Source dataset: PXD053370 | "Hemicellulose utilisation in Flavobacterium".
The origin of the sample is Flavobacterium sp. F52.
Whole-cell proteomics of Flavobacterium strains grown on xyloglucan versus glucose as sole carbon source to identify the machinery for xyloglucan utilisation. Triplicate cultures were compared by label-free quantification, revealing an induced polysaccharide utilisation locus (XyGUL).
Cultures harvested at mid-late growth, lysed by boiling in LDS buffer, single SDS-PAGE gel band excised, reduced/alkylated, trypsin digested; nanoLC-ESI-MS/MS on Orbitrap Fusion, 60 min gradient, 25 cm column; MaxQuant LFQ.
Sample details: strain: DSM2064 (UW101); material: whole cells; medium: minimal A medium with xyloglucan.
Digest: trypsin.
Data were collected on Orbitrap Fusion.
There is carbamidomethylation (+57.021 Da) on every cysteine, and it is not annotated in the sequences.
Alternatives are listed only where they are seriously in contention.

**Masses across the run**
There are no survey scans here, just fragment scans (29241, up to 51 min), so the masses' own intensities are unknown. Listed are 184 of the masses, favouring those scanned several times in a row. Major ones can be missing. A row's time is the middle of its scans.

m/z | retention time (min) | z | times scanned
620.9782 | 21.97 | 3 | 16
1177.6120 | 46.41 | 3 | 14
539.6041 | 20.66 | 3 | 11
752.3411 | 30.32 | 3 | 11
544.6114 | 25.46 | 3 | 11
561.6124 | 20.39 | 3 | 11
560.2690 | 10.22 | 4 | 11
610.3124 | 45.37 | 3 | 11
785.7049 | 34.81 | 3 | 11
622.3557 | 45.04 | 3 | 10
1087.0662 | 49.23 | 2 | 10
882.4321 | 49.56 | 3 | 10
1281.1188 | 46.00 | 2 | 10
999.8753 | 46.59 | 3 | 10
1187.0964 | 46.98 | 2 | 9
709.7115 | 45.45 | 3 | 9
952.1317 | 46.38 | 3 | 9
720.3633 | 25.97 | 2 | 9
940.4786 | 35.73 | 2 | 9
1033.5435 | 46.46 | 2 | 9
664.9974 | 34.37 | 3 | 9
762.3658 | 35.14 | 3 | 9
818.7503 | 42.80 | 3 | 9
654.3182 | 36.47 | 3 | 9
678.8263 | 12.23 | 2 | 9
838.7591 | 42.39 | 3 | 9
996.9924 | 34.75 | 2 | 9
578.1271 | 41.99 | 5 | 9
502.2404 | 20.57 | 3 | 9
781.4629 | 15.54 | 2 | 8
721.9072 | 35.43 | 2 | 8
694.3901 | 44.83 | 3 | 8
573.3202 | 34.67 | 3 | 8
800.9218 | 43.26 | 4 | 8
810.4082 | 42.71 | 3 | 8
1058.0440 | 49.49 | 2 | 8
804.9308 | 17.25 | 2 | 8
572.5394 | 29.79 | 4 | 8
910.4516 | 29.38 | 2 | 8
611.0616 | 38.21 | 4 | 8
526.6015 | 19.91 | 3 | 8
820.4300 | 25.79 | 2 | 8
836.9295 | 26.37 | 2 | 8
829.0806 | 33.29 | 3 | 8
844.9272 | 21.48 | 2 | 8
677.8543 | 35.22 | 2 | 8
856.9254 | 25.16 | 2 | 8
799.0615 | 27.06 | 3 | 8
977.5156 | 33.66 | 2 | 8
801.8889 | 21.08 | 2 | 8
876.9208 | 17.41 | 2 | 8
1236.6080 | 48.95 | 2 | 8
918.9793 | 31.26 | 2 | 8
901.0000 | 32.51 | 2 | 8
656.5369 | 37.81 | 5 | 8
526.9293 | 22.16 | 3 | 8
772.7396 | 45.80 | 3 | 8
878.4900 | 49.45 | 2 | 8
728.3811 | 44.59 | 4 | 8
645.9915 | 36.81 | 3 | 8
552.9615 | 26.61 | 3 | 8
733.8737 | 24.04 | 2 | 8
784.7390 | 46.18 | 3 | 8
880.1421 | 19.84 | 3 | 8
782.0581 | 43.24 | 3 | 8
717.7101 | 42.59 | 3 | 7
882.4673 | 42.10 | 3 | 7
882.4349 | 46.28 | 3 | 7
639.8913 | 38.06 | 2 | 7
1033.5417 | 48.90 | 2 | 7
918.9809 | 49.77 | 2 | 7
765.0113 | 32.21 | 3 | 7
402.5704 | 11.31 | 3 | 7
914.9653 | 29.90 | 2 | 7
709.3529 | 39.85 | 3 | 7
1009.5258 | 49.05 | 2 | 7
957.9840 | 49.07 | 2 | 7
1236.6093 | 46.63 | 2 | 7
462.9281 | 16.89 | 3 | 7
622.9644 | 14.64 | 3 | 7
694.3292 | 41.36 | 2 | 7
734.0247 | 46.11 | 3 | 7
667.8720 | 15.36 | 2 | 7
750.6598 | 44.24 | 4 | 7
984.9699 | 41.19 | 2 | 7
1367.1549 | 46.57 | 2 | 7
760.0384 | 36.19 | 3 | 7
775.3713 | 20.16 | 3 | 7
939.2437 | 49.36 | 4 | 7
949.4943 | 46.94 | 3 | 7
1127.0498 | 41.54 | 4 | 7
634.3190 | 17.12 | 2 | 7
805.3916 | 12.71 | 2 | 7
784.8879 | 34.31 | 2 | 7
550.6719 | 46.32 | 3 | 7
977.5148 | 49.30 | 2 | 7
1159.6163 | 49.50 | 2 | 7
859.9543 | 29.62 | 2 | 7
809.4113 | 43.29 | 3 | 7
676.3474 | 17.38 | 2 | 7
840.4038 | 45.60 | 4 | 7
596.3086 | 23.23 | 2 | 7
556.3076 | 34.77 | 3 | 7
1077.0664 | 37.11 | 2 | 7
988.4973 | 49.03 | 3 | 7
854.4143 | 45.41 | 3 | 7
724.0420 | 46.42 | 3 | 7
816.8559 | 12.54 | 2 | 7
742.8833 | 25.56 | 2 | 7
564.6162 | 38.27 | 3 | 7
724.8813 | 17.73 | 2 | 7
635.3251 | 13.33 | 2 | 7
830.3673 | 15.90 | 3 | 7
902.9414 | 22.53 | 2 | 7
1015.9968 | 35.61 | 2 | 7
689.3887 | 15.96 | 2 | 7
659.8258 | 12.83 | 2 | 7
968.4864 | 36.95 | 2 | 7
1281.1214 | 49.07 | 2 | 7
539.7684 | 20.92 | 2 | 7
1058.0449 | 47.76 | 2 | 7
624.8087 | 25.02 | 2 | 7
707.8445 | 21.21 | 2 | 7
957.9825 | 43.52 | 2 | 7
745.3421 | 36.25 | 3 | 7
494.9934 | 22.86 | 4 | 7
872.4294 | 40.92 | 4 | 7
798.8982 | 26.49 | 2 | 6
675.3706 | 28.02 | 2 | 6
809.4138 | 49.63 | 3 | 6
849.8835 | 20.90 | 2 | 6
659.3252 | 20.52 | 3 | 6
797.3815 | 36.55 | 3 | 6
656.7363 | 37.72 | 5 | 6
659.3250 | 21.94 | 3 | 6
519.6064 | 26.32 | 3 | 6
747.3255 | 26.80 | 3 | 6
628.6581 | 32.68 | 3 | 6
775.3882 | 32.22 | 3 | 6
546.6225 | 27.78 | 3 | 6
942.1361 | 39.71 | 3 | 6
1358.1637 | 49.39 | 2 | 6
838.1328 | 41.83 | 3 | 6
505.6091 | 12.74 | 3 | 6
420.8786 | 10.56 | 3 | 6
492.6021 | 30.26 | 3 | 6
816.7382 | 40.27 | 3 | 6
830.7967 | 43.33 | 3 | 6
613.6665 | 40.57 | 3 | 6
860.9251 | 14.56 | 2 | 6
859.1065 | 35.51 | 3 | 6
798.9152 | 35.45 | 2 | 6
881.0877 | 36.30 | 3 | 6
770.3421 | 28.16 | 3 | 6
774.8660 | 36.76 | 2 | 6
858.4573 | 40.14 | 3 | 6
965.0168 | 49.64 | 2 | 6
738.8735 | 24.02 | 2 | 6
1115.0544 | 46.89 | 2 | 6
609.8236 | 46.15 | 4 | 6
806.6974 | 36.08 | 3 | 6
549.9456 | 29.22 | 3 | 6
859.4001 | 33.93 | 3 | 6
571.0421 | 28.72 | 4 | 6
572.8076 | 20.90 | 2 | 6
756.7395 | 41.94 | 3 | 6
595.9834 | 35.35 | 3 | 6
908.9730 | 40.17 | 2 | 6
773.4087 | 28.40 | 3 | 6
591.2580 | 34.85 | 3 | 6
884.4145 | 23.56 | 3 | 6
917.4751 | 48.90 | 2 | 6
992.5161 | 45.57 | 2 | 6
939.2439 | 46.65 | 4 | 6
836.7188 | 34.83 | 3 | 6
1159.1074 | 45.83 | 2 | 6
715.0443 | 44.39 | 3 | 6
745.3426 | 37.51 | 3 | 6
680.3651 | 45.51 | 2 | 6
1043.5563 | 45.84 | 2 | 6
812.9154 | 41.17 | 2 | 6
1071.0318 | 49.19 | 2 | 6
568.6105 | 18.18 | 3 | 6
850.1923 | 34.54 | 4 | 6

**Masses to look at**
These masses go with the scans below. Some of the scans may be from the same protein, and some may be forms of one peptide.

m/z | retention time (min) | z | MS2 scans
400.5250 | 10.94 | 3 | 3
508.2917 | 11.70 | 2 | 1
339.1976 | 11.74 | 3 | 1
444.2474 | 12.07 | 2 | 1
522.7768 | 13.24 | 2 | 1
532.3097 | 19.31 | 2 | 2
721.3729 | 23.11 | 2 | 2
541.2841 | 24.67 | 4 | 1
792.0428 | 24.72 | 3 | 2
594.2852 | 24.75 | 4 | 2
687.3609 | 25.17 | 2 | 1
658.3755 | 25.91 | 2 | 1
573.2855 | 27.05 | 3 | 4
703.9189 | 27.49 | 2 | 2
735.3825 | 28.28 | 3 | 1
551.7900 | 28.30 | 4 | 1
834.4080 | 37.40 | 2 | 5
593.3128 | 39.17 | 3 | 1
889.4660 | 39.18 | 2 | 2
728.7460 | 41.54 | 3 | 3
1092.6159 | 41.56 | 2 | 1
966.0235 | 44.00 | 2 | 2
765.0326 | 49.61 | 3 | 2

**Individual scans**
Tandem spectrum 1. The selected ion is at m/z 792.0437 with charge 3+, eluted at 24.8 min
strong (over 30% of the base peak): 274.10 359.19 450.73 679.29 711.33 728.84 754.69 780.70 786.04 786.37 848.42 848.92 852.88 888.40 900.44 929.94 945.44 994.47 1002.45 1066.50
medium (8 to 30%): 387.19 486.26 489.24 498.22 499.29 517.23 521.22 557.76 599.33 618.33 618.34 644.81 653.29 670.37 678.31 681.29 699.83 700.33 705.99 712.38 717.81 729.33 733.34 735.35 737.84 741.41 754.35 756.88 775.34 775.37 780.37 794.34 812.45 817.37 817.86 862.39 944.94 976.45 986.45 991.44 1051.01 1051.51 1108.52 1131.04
Annotated peaks: 711.33 is y18+++, 888.40 is y15++, 852.88 is y14++, 786.37 is p-NH3+++, 754.69 is y19+++ M+1, 1002.45 is y17++, 945.44 is y16++ M+1, 1066.50 is y18++, 786.04 is p-H2O+++, 754.35 is y19+++, 486.26 is b4+, 944.94 is y16++, 991.44 is y8+, 741.41 is b7+, 653.29 is y10++, 817.37 is y13++, 599.33 is b5+, 670.37 is b6+, 717.81 is y11++, 618.33 is y5+, 1131.04 is y19++, 862.39 is y7+, 812.45 is b8+, 756.88 is b13++
Best match: IEKDLAAAQEQWEEDSKNNR
Confidence: 99%

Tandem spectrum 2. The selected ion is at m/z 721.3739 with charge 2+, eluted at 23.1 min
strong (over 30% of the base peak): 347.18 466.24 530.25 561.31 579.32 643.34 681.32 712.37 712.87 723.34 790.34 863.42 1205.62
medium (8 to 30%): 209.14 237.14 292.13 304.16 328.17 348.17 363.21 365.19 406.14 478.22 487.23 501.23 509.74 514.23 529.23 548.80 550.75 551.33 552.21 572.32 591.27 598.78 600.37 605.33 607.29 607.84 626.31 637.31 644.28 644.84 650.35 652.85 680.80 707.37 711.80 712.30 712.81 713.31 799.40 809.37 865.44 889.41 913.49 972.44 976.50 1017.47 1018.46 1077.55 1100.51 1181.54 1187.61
Annotated peaks: 863.42 is y7+, 712.87 is p-H2O++ M+1, 1205.62 is y10+, 347.18 is b3-H2O+, 530.25 is y4+, 712.37 is p-H2O++, 466.24 is b4+, 643.34 is y5+, 561.31 is b5-H2O+, 579.32 is b5+, 1077.55 is y9+, 799.40 is b7+, 976.50 is y8+, 304.16 is y2+, 209.14 is a2+, 365.19 is b3+, 237.14 is b2+, 1187.61 is y10-H2O+, 551.33 is a5+, 348.17 is b3-NH3+, 652.85 is y11++, 626.31 is y5-NH3+
Best match: HVQTIGYLPEER
Confidence: 99%

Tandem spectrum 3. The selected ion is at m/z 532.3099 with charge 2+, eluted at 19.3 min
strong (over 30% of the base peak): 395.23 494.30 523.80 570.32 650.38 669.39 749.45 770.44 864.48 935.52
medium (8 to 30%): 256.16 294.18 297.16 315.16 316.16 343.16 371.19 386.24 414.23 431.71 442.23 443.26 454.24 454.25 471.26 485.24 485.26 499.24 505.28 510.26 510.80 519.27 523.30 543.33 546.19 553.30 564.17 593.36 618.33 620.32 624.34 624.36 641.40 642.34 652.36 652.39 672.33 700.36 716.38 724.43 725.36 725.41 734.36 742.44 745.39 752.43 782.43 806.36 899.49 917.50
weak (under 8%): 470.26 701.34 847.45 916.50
Annotated peaks: 650.38 is y6+, 864.48 is y8+, 935.52 is y9+, 523.80 is p-NH3++, 570.32 is b6+, 395.23 is y3+, 749.45 is y7+, 669.39 is b7+, 770.44 is b8+, 494.30 is y4+, 294.18 is y2+, 414.23 is b4+, 752.43 is b8-H2O+, 917.50 is b9+, 371.19 is int(DVGV), 297.16 is b3-H2O+, 523.30 is p-H2O++, 343.16 is int(ADVG), 471.26 is b5+, 443.26 is a5+, 652.36 is b7-NH3+, 899.49 is b9-H2O+, 256.16 is int(VGV), 641.40 is a7+, 742.44 is a8+, 553.30 is b6-NH3+, 315.16 is b3+, 593.36 is y5+, 386.24 is a4+, 847.45 is y8-NH3+
Best match: KADVGVVTFK
Confidence: 99%

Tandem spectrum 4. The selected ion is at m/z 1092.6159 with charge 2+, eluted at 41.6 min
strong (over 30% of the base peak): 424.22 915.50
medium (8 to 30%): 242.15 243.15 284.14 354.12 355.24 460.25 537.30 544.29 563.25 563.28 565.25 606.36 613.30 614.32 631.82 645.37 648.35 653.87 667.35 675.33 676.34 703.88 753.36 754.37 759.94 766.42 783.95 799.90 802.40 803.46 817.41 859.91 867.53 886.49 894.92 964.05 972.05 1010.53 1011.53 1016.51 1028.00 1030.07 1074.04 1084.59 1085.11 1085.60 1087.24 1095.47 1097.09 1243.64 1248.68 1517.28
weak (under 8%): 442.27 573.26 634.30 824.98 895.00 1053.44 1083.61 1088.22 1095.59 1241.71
Annotated peaks: 915.50 is y15++, 424.22 is y3+, 537.30 is y4+, 972.05 is y16++, 645.37 is b11-NH3++, 355.24 is b3+, 653.87 is b11++, 242.15 is b2+, 1248.68 is y10+, 759.94 is b13++, 648.35 is y5-H2O+, 1083.61 is p-H2O++
Best match: LQIPENIKEQLIVELYNK
Confidence: 90%

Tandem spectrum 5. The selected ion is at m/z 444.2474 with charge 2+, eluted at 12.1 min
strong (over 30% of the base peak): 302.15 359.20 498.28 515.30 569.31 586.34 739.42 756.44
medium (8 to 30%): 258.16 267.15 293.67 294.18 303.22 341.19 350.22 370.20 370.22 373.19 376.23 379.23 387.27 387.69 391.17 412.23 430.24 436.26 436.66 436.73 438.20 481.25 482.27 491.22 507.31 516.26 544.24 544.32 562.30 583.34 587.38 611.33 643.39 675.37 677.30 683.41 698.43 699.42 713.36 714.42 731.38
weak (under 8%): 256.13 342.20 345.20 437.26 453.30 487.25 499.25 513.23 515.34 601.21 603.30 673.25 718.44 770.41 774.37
Annotated peaks: 498.28 is y4-NH3+, 569.31 is y5-NH3+, 515.30 is y4+, 739.42 is y7-NH3+, 586.34 is y5+, 302.15 is b3+, 756.44 is y7+, 258.16 is y4++, 350.22 is y6++, 699.42 is y6+, 412.23 is int(APSR), 373.19 is b4+, 293.67 is y5++, 341.19 is int(PSR), 345.20 is a4+, 256.13 is int(APS)
Best match: MGIAPSRR
Confidence: 95%

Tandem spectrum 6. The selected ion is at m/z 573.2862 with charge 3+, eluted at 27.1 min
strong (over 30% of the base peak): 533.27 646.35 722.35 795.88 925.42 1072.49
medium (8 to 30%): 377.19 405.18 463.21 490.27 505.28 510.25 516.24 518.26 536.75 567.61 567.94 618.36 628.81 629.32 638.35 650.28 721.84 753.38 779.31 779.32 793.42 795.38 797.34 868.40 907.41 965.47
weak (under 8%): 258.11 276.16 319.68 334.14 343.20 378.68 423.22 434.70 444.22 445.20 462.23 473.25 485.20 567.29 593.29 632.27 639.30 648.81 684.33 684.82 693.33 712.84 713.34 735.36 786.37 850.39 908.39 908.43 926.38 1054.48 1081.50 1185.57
Annotated peaks: 925.42 is y8+, 646.35 is b6+, 1072.49 is y9+, 533.27 is b5+, 795.88 is y14++ M+1, 722.35 is b13++ M+1, 721.84 is b13++, 536.75 is y9++, 795.38 is y14++, 567.94 is p-NH3+++ M+1, 618.36 is a6+, 405.18 is int(FGEA), 510.25 is y4+, 638.35 is y5+, 868.40 is y7+, 753.38 is y6+, 567.61 is p-NH3+++, 629.32 is b6-NH3+, 377.19 is y6++, 505.28 is a5+, 965.47 is b9+, 463.21 is y8++, 516.24 is b5-NH3+, 628.81 is y11++, 793.42 is b7+, 907.41 is y8-H2O+, 713.34 is b13-NH3++, 786.37 is b14++, 1185.57 is y10+, 334.14 is int(FGE), 693.33 is y12++, 639.30 is b12-H2O++, 258.11 is int(GEA), 735.36 is y6-H2O+, 593.29 is y10++, 684.82 is y12-NH3++, 1054.48 is y9-H2O+, 567.29 is p-H2O+++, 850.39 is y7-H2O+, 423.22 is y3+, 434.70 is y7++, 462.23 is b4+, 712.84 is b13-H2O++, 444.22 is b4-H2O+, 908.39 is y8-NH3+, 445.20 is b4-NH3+, 319.68 is y5++, 684.33 is y12-H2O++
Best match: KFGEAIFGDDKSFEK
Confidence: 99%

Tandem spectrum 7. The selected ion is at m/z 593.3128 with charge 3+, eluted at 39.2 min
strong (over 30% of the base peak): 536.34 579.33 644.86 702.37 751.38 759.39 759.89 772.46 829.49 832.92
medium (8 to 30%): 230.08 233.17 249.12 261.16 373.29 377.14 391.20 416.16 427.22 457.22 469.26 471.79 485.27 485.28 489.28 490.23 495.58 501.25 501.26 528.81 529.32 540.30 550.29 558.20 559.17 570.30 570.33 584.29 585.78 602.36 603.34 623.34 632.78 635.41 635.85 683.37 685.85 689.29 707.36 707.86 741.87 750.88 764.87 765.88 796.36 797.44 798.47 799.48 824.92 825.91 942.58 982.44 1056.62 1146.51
Annotated peaks: 759.89 is y13++ M+1, 829.49 is y7+, 759.39 is y13++, 702.37 is y12++, 832.92 is y14++, 772.46 is y6+, 644.86 is y11++, 536.34 is y4+, 579.33 is y10++, 233.17 is a2+, 635.41 is y5+, 1056.62 is y9+, 942.58 is y8+, 635.85 is y11-H2O++, 457.22 is int(GHVY), 261.16 is b2+, 528.81 is y9++, 373.29 is y3+, 490.23 is b4+, 377.14 is int(FND), 471.79 is y8++, 570.33 is y10-H2O++
Best match: LFNDMTNLGHVYIIK
Confidence: 99%

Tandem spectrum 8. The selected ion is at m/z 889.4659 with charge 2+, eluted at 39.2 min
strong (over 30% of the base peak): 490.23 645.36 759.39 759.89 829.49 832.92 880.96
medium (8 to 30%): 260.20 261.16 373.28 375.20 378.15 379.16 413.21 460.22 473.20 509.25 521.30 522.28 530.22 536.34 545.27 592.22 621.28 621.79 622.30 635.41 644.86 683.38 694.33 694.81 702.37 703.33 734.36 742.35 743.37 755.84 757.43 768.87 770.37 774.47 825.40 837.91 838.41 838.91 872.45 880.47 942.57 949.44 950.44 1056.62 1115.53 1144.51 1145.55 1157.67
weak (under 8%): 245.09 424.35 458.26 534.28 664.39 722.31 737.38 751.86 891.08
Same neutral mass as scan 7, in a different charge state and at about the same time. Shared peaks include that scan's y5+, y7+, y8+, y9+, y11++, y12++, y13++ and y14++.
Annotated peaks: 759.89 is y13++ M+1, 759.39 is y13++, 880.96 is p-NH3++, 829.49 is y7+, 832.92 is y14++, 490.23 is b4+, 260.20 is y2+, 1056.62 is y9+, 536.34 is y4+, 702.37 is y12++, 373.28 is y3+, 261.16 is b2+, 942.57 is y8+, 703.33 is b12++, 1157.67 is y10+, 635.41 is y5+, 694.81 is b12-NH3++, 622.30 is b11++ M+1, 694.33 is b12-H2O++, 621.79 is b11++, 880.47 is p-H2O++, 949.44 is b8+, 644.86 is y11++, 375.20 is b3+, 621.28 is b5+, 473.20 is b4-NH3+, 722.31 is b6+
Best match: LFNDMTNLGHVYIIK
Confidence: 99%

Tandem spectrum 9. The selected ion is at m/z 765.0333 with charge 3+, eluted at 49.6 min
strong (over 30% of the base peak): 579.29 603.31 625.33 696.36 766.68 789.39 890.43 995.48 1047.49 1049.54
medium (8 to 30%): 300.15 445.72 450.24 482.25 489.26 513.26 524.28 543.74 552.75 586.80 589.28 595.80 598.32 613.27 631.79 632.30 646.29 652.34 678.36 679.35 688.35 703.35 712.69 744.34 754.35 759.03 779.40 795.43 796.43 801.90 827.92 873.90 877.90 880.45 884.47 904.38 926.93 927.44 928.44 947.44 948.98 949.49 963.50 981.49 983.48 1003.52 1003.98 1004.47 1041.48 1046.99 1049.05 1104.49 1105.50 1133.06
Annotated peaks: 890.43 is y7+, 1047.49 is y17++ M+1, 603.31 is y5+, 789.39 is y6+, 1046.99 is y17++, 445.72 is y7++, 1003.52 is y8+, 552.75 is b10++, 1105.50 is b10+ M+1, 744.34 is b13-NH3++, 543.74 is b10-H2O++, 759.03 is p-H2O+++, 1104.49 is b10+, 489.26 is y4+
Best match: SLSNSSHVYEWITWNNDLK
Confidence: 90%
Probable co-eluting peptide: EMLDKDPYFEEKEVVLLGEVATVSYR (4+), giving 524.28 is y4+, 625.33 is y5+, 696.36 is y6+, 795.43 is y7+, 981.49 is y9+

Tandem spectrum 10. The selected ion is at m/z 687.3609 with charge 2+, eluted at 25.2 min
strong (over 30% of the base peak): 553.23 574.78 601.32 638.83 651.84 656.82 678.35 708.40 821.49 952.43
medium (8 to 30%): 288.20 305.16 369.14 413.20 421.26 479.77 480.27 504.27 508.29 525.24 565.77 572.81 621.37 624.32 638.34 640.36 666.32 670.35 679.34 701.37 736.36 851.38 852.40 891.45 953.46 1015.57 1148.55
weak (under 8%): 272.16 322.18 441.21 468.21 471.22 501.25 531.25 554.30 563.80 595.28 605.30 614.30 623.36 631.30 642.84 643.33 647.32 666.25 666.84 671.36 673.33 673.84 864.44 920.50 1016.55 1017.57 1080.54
Annotated peaks: 708.40 is y6+, 678.35 is p-H2O++, 821.49 is y7+, 601.32 is y11++, 553.23 is b6+, 651.84 is y12++, 525.24 is a6+, 508.29 is y9++, 666.32 is b7+, 1015.57 is y9+, 479.77 is y8++, 572.81 is y10++, 621.37 is y5+, 421.26 is y3+, 953.46 is b10+, 305.16 is y2-NH3+, 642.84 is y12-H2O++, 322.18 is y2+, 643.33 is y12-NH3++, 563.80 is y10-H2O++
Best match: ATGEGHISSIVFR
Confidence: 99%

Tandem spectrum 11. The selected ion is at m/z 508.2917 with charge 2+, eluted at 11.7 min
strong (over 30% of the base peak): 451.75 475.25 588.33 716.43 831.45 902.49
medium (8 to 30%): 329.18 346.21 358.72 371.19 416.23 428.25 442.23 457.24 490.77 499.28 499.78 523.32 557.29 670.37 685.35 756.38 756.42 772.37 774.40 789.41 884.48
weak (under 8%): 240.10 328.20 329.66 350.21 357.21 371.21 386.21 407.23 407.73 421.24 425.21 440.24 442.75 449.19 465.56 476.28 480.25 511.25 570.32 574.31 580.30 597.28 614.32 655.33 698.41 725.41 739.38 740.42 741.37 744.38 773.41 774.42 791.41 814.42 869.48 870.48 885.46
Annotated peaks: 831.45 is y7+, 902.49 is y8+, 588.33 is y5+, 451.75 is y8++, 716.43 is y6+, 475.25 is y4+, 416.23 is y7++, 670.37 is b6+, 346.21 is y3+, 428.25 is b4+, 884.48 is y8-H2O+, 329.18 is y3-NH3+, 499.78 is p-NH3++, 499.28 is p-H2O++, 457.24 is y4-H2O+, 358.72 is y6++, 523.32 is b5-H2O+, 328.20 is y3-H2O+, 350.21 is y6-NH3++, 357.21 is int(DKI), 885.46 is y8-NH3+, 570.32 is y5-H2O+, 698.41 is y6-H2O+, 407.23 is y7-H2O++, 442.75 is y8-H2O++
Best match: IADKIEQAK
Confidence: 99%

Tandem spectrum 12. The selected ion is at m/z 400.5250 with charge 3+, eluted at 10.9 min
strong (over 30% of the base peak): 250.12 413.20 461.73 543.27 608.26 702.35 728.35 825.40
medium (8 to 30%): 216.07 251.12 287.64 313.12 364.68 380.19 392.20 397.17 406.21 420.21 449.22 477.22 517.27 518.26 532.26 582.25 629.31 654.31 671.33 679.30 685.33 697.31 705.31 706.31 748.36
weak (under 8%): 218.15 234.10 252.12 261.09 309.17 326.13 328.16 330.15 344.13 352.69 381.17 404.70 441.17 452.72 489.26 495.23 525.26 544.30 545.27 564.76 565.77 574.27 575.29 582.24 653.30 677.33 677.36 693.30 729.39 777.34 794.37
Annotated peaks: 413.20 is y8++, 825.40 is y8+, 728.35 is y7+, 543.27 is y5+, 461.73 is y9++, 608.26 is int(PGQHGM), 250.12 is a2+, 406.21 is y4+, 477.22 is int(PGQHG), 671.33 is y6+, 654.31 is y6-NH3+, 364.68 is y7++, 397.17 is int(HGMA), 261.09 is b2-NH3+, 574.27 is int(PPGQHG), 218.15 is y2+, 777.34 is b7-NH3+, 794.37 is b7+, 326.13 is int(HGM)
Best match: NYPPGQHGMAK
Confidence: 99%

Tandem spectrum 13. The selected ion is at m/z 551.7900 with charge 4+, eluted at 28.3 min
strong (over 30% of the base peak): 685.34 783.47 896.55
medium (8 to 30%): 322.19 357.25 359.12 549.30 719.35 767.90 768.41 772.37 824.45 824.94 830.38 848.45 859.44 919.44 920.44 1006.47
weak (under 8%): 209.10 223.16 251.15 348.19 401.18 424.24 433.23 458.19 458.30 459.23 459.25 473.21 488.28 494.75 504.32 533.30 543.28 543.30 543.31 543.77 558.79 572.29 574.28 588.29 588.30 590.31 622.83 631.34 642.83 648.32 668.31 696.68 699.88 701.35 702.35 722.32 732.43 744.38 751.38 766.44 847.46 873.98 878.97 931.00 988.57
Annotated peaks: 357.25 is y3+, 824.94 is y14++ M+1, 768.41 is y13++ M+1, 824.45 is y14++, 767.90 is y13++, 847.46 is y7+, 458.19 is b4+, 732.43 is y6+, 504.32 is y4+, 424.24 is y7++, 702.35 is y18+++, 873.98 is y15++, 931.00 is y16++, 642.83 is y11++, 488.28 is y8++
Best match: VDENVIHIHGDKDEVFPIK
Confidence: 90%

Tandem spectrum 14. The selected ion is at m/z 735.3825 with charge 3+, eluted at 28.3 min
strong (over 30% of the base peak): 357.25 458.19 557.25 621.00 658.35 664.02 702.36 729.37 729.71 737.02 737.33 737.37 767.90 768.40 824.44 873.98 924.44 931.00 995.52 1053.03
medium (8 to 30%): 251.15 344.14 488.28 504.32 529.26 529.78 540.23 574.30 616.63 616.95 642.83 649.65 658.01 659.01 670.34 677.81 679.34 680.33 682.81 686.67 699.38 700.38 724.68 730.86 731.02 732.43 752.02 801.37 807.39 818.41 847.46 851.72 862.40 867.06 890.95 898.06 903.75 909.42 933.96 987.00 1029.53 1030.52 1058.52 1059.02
The same neutral mass as scan 13, at another charge and at about the same time. Recurring here: scan 13's y7+, y8++, y11++, y13++, y14++, y15++, y16++ and y18+++.
Annotated peaks: 824.44 is y14++, 995.52 is y17++, 664.02 is y17+++, 1053.03 is y18++, 702.36 is y18+++, 768.40 is y13++ M+1, 767.90 is y13++, 729.71 is p-NH3+++, 931.00 is y16++, 873.98 is y15++, 924.44 is b16++, 357.25 is y3+, 557.25 is b5+, 729.37 is p-H2O+++, 458.19 is b4+, 621.00 is y16+++, 642.83 is y11++, 574.30 is y10++, 344.14 is b3+, 807.39 is b7+, 488.28 is y8++, 679.34 is b12++, 732.43 is y6+, 699.38 is y12++, 504.32 is y4+, 540.23 is b5-NH3+, 987.00 is y17-NH3++, 670.34 is b6+, 801.37 is b14++, 529.26 is a5+, 847.46 is y7+
Best match: VDENVIHIHGDKDEVFPIK
Confidence: 99%

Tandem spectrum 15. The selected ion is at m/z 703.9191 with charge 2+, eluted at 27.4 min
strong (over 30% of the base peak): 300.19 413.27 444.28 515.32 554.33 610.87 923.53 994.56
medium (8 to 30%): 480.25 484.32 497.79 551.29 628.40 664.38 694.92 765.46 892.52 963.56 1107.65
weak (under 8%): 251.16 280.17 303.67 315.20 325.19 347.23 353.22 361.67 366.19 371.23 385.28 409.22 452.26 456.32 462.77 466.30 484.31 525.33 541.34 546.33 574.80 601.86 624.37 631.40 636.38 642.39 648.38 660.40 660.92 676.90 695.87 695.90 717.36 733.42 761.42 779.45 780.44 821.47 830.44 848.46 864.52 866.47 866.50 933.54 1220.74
Annotated peaks: 994.56 is y10+, 610.87 is y12++, 923.53 is y9+, 444.28 is y4+, 300.19 is b3+, 554.33 is y11++, 413.27 is b4+, 515.32 is y5+, 1107.65 is y11+, 765.46 is y7+, 628.40 is y6+, 497.79 is y10++, 963.56 is b10+, 694.92 is p-H2O++, 892.52 is b9+, 484.32 is b5+, 660.40 is y13++, 1220.74 is y12+, 866.50 is y8+, 385.28 is a4+, 466.30 is b5-H2O+, 409.22 is int(GTHL), 779.45 is b8+, 347.23 is y3+, 642.39 is b7+, 601.86 is y12-H2O++, 456.32 is a5+, 761.42 is b8-H2O+, 624.37 is b7-H2O+, 864.52 is a9+, 541.34 is b6+
Best match: SVIIAGTHLAPSIK
Confidence: 99%

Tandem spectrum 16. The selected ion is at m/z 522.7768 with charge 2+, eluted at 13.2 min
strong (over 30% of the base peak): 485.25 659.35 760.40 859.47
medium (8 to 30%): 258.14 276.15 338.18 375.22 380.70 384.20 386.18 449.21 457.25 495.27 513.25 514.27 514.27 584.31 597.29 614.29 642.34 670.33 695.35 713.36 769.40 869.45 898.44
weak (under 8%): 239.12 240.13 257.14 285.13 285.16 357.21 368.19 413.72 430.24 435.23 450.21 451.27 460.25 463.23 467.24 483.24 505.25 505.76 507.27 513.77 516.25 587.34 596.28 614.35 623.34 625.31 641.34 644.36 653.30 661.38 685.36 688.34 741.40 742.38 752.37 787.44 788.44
Annotated peaks: 760.40 is y6+, 859.47 is y7+, 659.35 is y5+, 485.25 is int(VTHF), 670.33 is b6+, 386.18 is int(THF), 642.34 is a6+, 769.40 is b7+, 276.15 is y2+, 514.27 is p-NH3++, 380.70 is y6++, 338.18 is int(VTH), 898.44 is b8+, 375.22 is y3+, 258.14 is y2-H2O+, 384.20 is int(HFV), 513.25 is int(HFVE), 430.24 is y7++, 752.37 is b7-NH3+, 513.77 is p-H2O++, 653.30 is b6-NH3+, 742.38 is y6-H2O+, 741.40 is a7+, 641.34 is y5-H2O+, 368.19 is b4-H2O+, 505.25 is b5-H2O+, 357.21 is y3-H2O+
Best match: GQVTHFVEK
Confidence: 99%

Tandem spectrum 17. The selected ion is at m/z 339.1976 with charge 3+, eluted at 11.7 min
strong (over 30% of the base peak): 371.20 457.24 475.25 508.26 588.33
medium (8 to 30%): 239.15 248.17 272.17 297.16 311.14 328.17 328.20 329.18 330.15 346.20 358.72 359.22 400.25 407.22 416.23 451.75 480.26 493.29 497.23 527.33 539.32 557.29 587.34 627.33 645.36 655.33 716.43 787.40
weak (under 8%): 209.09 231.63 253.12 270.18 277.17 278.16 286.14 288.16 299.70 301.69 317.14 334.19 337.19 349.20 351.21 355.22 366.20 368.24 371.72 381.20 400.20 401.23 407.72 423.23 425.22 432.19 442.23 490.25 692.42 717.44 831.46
Same neutral mass as scan 11, in a different charge state and at about the same time. Recurring here: scan 11's y3+, y4+, y5+, y6+, y6++, y7+, y7++ and y8++.
Annotated peaks: 588.33 is y5+, 457.24 is y4-H2O+, 475.25 is y4+, 716.43 is y6+, 407.22 is y7-H2O++, 328.20 is y3-H2O+, 416.23 is y7++, 329.18 is y3-NH3+, 451.75 is y8++, 358.72 is y6++, 346.20 is y3+, 831.46 is y7+, 407.72 is y7-NH3++
Best match: IADKIEQAK
Confidence: 99%

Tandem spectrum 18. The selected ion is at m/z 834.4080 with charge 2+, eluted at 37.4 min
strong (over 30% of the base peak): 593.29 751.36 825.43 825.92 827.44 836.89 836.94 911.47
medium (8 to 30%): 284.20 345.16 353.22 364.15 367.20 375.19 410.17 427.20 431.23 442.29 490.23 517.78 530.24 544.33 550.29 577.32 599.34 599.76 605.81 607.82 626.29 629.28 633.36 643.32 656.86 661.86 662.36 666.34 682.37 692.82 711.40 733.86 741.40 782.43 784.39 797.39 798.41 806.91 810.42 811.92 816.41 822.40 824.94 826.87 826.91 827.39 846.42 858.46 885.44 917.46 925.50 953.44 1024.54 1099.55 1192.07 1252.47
Annotated peaks: 593.29 is y5+, 751.36 is y7+, 822.40 is y8+, 284.20 is b3+, 953.44 is y9+, 917.46 is b9+, 692.82 is y13++, 846.42 is b8+, 797.39 is y15-NH3++, 367.20 is y3+, 599.76 is y11++
Best match: GLLVSNMMASAPEYGK
Confidence: 55%
Next best: GLLVANM[Oxidation]MASAPEYGK (prob. 35%)

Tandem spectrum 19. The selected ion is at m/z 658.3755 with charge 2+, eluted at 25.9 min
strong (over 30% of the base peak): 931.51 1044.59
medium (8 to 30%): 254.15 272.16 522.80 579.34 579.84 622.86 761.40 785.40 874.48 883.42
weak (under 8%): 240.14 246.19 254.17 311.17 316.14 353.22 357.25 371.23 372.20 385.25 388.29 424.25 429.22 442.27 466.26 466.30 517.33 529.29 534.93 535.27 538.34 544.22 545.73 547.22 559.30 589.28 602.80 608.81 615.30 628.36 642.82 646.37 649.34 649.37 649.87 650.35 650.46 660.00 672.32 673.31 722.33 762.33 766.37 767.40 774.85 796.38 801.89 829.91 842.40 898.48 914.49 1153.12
Annotated peaks: 931.51 is y8+, 1044.59 is y9+, 761.40 is y6+, 522.80 is y9++, 874.48 is y7+, 254.15 is b3-H2O+, 272.16 is b3+, 579.84 is y10++ M+1, 579.34 is y10++, 622.86 is y11++, 646.37 is y5+, 466.26 is y8++, 424.25 is b5-H2O+, 388.29 is y3+, 442.27 is b5+, 517.33 is y4+, 649.37 is p-H2O++, 628.36 is y5-H2O+, 914.49 is y8-NH3+, 372.20 is y6-H2O++, 353.22 is int(EKI-H2O), 371.23 is int(EKI)
Best match: ASIIGIDEEKIK
Confidence: 99%

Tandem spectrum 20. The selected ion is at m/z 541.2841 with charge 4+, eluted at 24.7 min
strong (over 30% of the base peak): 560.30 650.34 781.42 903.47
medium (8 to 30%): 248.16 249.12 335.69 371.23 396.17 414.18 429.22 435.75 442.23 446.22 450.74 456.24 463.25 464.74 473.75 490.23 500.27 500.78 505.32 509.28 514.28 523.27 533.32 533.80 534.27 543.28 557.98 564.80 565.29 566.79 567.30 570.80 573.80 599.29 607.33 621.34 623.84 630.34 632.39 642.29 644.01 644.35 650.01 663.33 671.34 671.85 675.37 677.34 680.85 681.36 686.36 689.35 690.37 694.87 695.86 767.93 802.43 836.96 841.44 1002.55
Annotated peaks: 560.30 is y5+, 650.34 is y17+++ M+1, 903.47 is y8+, 557.98 is y15+++, 671.85 is b12-H2O++, 650.01 is y17+++, 630.34 is b11++, 689.35 is y6+, 414.18 is int(EFH), 802.43 is y7+, 543.28 is y5-NH3+, 1002.55 is y9+, 767.93 is y14++, 675.37 is y12++, 671.34 is y6-H2O+, 680.85 is b12++, 396.17 is int(EFH-H2O), 463.25 is y4+, 567.30 is b15+++, 446.22 is y4-NH3+, 248.16 is y2+, 841.44 is b15-H2O++
Best match: DVEFHGKPLHVTIEPNTTK
Confidence: 99%

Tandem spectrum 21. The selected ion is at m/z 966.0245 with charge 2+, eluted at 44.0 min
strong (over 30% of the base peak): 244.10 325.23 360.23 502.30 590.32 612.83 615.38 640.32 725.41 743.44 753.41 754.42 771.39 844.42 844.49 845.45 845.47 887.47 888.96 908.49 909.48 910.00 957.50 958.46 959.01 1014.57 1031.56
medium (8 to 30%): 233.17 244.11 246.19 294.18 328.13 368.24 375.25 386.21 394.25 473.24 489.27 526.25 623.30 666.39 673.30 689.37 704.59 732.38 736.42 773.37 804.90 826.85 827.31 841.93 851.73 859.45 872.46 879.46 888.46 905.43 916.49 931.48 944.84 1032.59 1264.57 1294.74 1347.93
Annotated peaks: 957.50 is p-NH3++, 909.48 is y16++, 590.32 is y5+, 640.32 is b6+, 1014.57 is y9-NH3+, 360.23 is y3+, 753.41 is b7+, 1031.56 is y9+, 689.37 is y6+, 246.19 is y2+, 489.27 is y4+, 623.30 is b6-NH3+
Best match: IPSINDIFIQTVTENKV
Confidence: 99%
Probable co-eluting peptide: NEFGFDDFLTQIQQVK (2+), giving 502.30 is y4+, 615.38 is y5+, 743.44 is y6+, 844.49 is y7+

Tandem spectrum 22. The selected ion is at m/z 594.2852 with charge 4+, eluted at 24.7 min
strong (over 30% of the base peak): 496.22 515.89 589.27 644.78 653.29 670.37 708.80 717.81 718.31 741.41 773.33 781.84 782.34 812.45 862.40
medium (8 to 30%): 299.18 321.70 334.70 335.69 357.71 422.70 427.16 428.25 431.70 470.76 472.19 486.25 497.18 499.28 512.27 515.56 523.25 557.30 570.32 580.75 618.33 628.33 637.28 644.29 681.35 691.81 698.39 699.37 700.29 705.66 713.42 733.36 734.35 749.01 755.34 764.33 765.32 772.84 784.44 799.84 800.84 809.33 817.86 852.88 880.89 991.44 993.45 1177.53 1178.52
Same neutral mass as scan 1, at another charge and at about the same time. The peaks in common include that scan's b7+, b8+, y5+, y7+, y8+, y10++, y11++ and y14++.
Annotated peaks: 589.27 is y9++, 644.78 is y10-NH3++, 718.31 is y11++ M+1, 741.41 is b7+, 717.81 is y11++, 773.33 is y12-NH3++, 862.40 is y7+, 812.45 is b8+, 670.37 is b6+, 708.80 is y11-H2O++, 496.22 is y8++, 653.29 is y10++, 781.84 is y12++, 733.36 is y6+, 644.29 is y10-H2O++, 618.33 is y5+, 580.75 is y9-NH3++, 991.44 is y8+, 428.25 is int(KDLA), 852.88 is y14++, 431.70 is y7++, 993.45 is y17-H2O++, 486.25 is b4+, 772.84 is y12-H2O++, 1177.53 is y9+, 335.69 is b6++, 422.70 is y7-H2O++, 713.42 is a7+, 470.76 is b9++
Best match: IEKDLAAAQEQWEEDSKNNR
Confidence: 99%

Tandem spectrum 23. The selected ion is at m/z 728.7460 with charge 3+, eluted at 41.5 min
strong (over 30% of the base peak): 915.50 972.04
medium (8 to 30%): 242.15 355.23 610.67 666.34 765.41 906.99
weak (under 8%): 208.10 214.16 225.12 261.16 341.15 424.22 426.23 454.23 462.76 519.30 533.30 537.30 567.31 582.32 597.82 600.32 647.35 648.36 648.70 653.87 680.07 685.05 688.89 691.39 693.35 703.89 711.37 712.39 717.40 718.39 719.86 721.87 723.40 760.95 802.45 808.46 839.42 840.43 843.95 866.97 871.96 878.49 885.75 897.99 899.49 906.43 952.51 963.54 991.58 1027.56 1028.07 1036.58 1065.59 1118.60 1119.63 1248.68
The same neutral mass as scan 4, in a different charge state and at about the same time. The peaks in common include scan 4's b2+, b3+, b11++, y3+, y4+, y10+, y15++ and y16++.
Annotated peaks: 915.50 is y15++, 972.04 is y16++, 242.15 is b2+, 355.23 is b3+, 765.41 is y6+, 666.34 is y5+, 610.67 is y15+++, 906.99 is y15-NH3++, 648.70 is y16+++ M+1, 424.22 is y3+, 648.36 is y16+++, 537.30 is y4+, 1028.07 is y17-NH3++ M+1, 341.15 is int(PEN), 225.12 is b2-NH3+, 261.16 is y2+, 878.49 is y7+, 533.30 is b9++, 866.97 is y14++, 688.89 is y11++, 802.45 is y13++, 454.23 is int(IPEN), 1065.59 is b9+, 963.54 is y16-NH3++, 653.87 is b11++, 1027.56 is y17-NH3++, 991.58 is y8+, 711.37 is int(PENIKE), 808.46 is b7+, 1119.63 is y9+, 1248.68 is y10+, 582.32 is int(PENIK)
Best match: LQIPENIKEQLIVELYNK
Confidence: 99%

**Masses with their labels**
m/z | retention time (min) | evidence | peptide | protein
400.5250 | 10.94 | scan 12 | NYPPGQHGMAK | rpsD
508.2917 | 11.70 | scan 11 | IADKIEQAK | -
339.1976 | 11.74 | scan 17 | IADKIEQAK | -
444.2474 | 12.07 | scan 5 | MGIAPSRR | rpsD
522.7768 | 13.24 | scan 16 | GQVTHFVEK | ABC transporter ATP-binding protein YxlF (A0AAC9GIS0)
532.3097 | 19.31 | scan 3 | KADVGVVTFK | -
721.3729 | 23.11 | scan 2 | HVQTIGYLPEER | ABC transporter ATP-binding protein YxlF (A0AAC9GIS0)
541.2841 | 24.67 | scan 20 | DVEFHGKPLHVTIEPNTTK | -
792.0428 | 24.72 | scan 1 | IEKDLAAAQEQWEEDSKNNR | -
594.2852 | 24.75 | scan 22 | IEKDLAAAQEQWEEDSKNNR | -
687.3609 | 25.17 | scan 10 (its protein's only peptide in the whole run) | ATGEGHISSIVFR | PH1107-like glycosidase (A0A444W1E5) (rests on one peptide)
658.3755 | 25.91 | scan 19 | ASIIGIDEEKIK | -
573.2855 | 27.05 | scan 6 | KFGEAIFGDDKSFEK | rpsD
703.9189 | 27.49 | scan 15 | SVIIAGTHLAPSIK | -
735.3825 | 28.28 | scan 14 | VDENVIHIHGDKDEVFPIK | -
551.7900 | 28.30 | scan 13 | VDENVIHIHGDKDEVFPIK | -
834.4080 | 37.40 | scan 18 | GLLVSNMMASAPEYGK (uncertain) | -
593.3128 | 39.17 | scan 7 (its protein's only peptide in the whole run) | LFNDMTNLGHVYIIK | Cell shape-determining protein MreC (A0A444W340) (rests on one peptide)
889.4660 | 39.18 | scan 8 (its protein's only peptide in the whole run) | LFNDMTNLGHVYIIK | Cell shape-determining protein MreC (A0A444W340) (rests on one peptide)
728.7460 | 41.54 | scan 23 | LQIPENIKEQLIVELYNK | rpsD
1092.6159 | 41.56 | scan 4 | LQIPENIKEQLIVELYNK | rpsD
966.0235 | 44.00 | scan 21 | IPSINDIFIQTVTENKV | ABC transporter ATP-binding protein YxlF (A0AAC9GIS0)
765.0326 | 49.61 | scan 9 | SLSNSSHVYEWITWNNDLK | rpsD

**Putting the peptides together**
- Scans 2, 16 and 21: 3 peptides of ABC transporter ATP-binding protein YxlF (yxlF_3, A0AAC9GIS0, Flavobacterium anhuiense). These scans cover residues 72-83 and 284-309 of its 309 residues.
- Scans 4, 5, 6, 9, 12 and 23: 5 peptides of Small ribosomal subunit protein uS4 (rpsD, A0A1G5J9B9, Flavobacterium anhuiense). These scans cover residues 14-28, 30-40, 102-109, 155-173 and 184-201 of its 201 residues.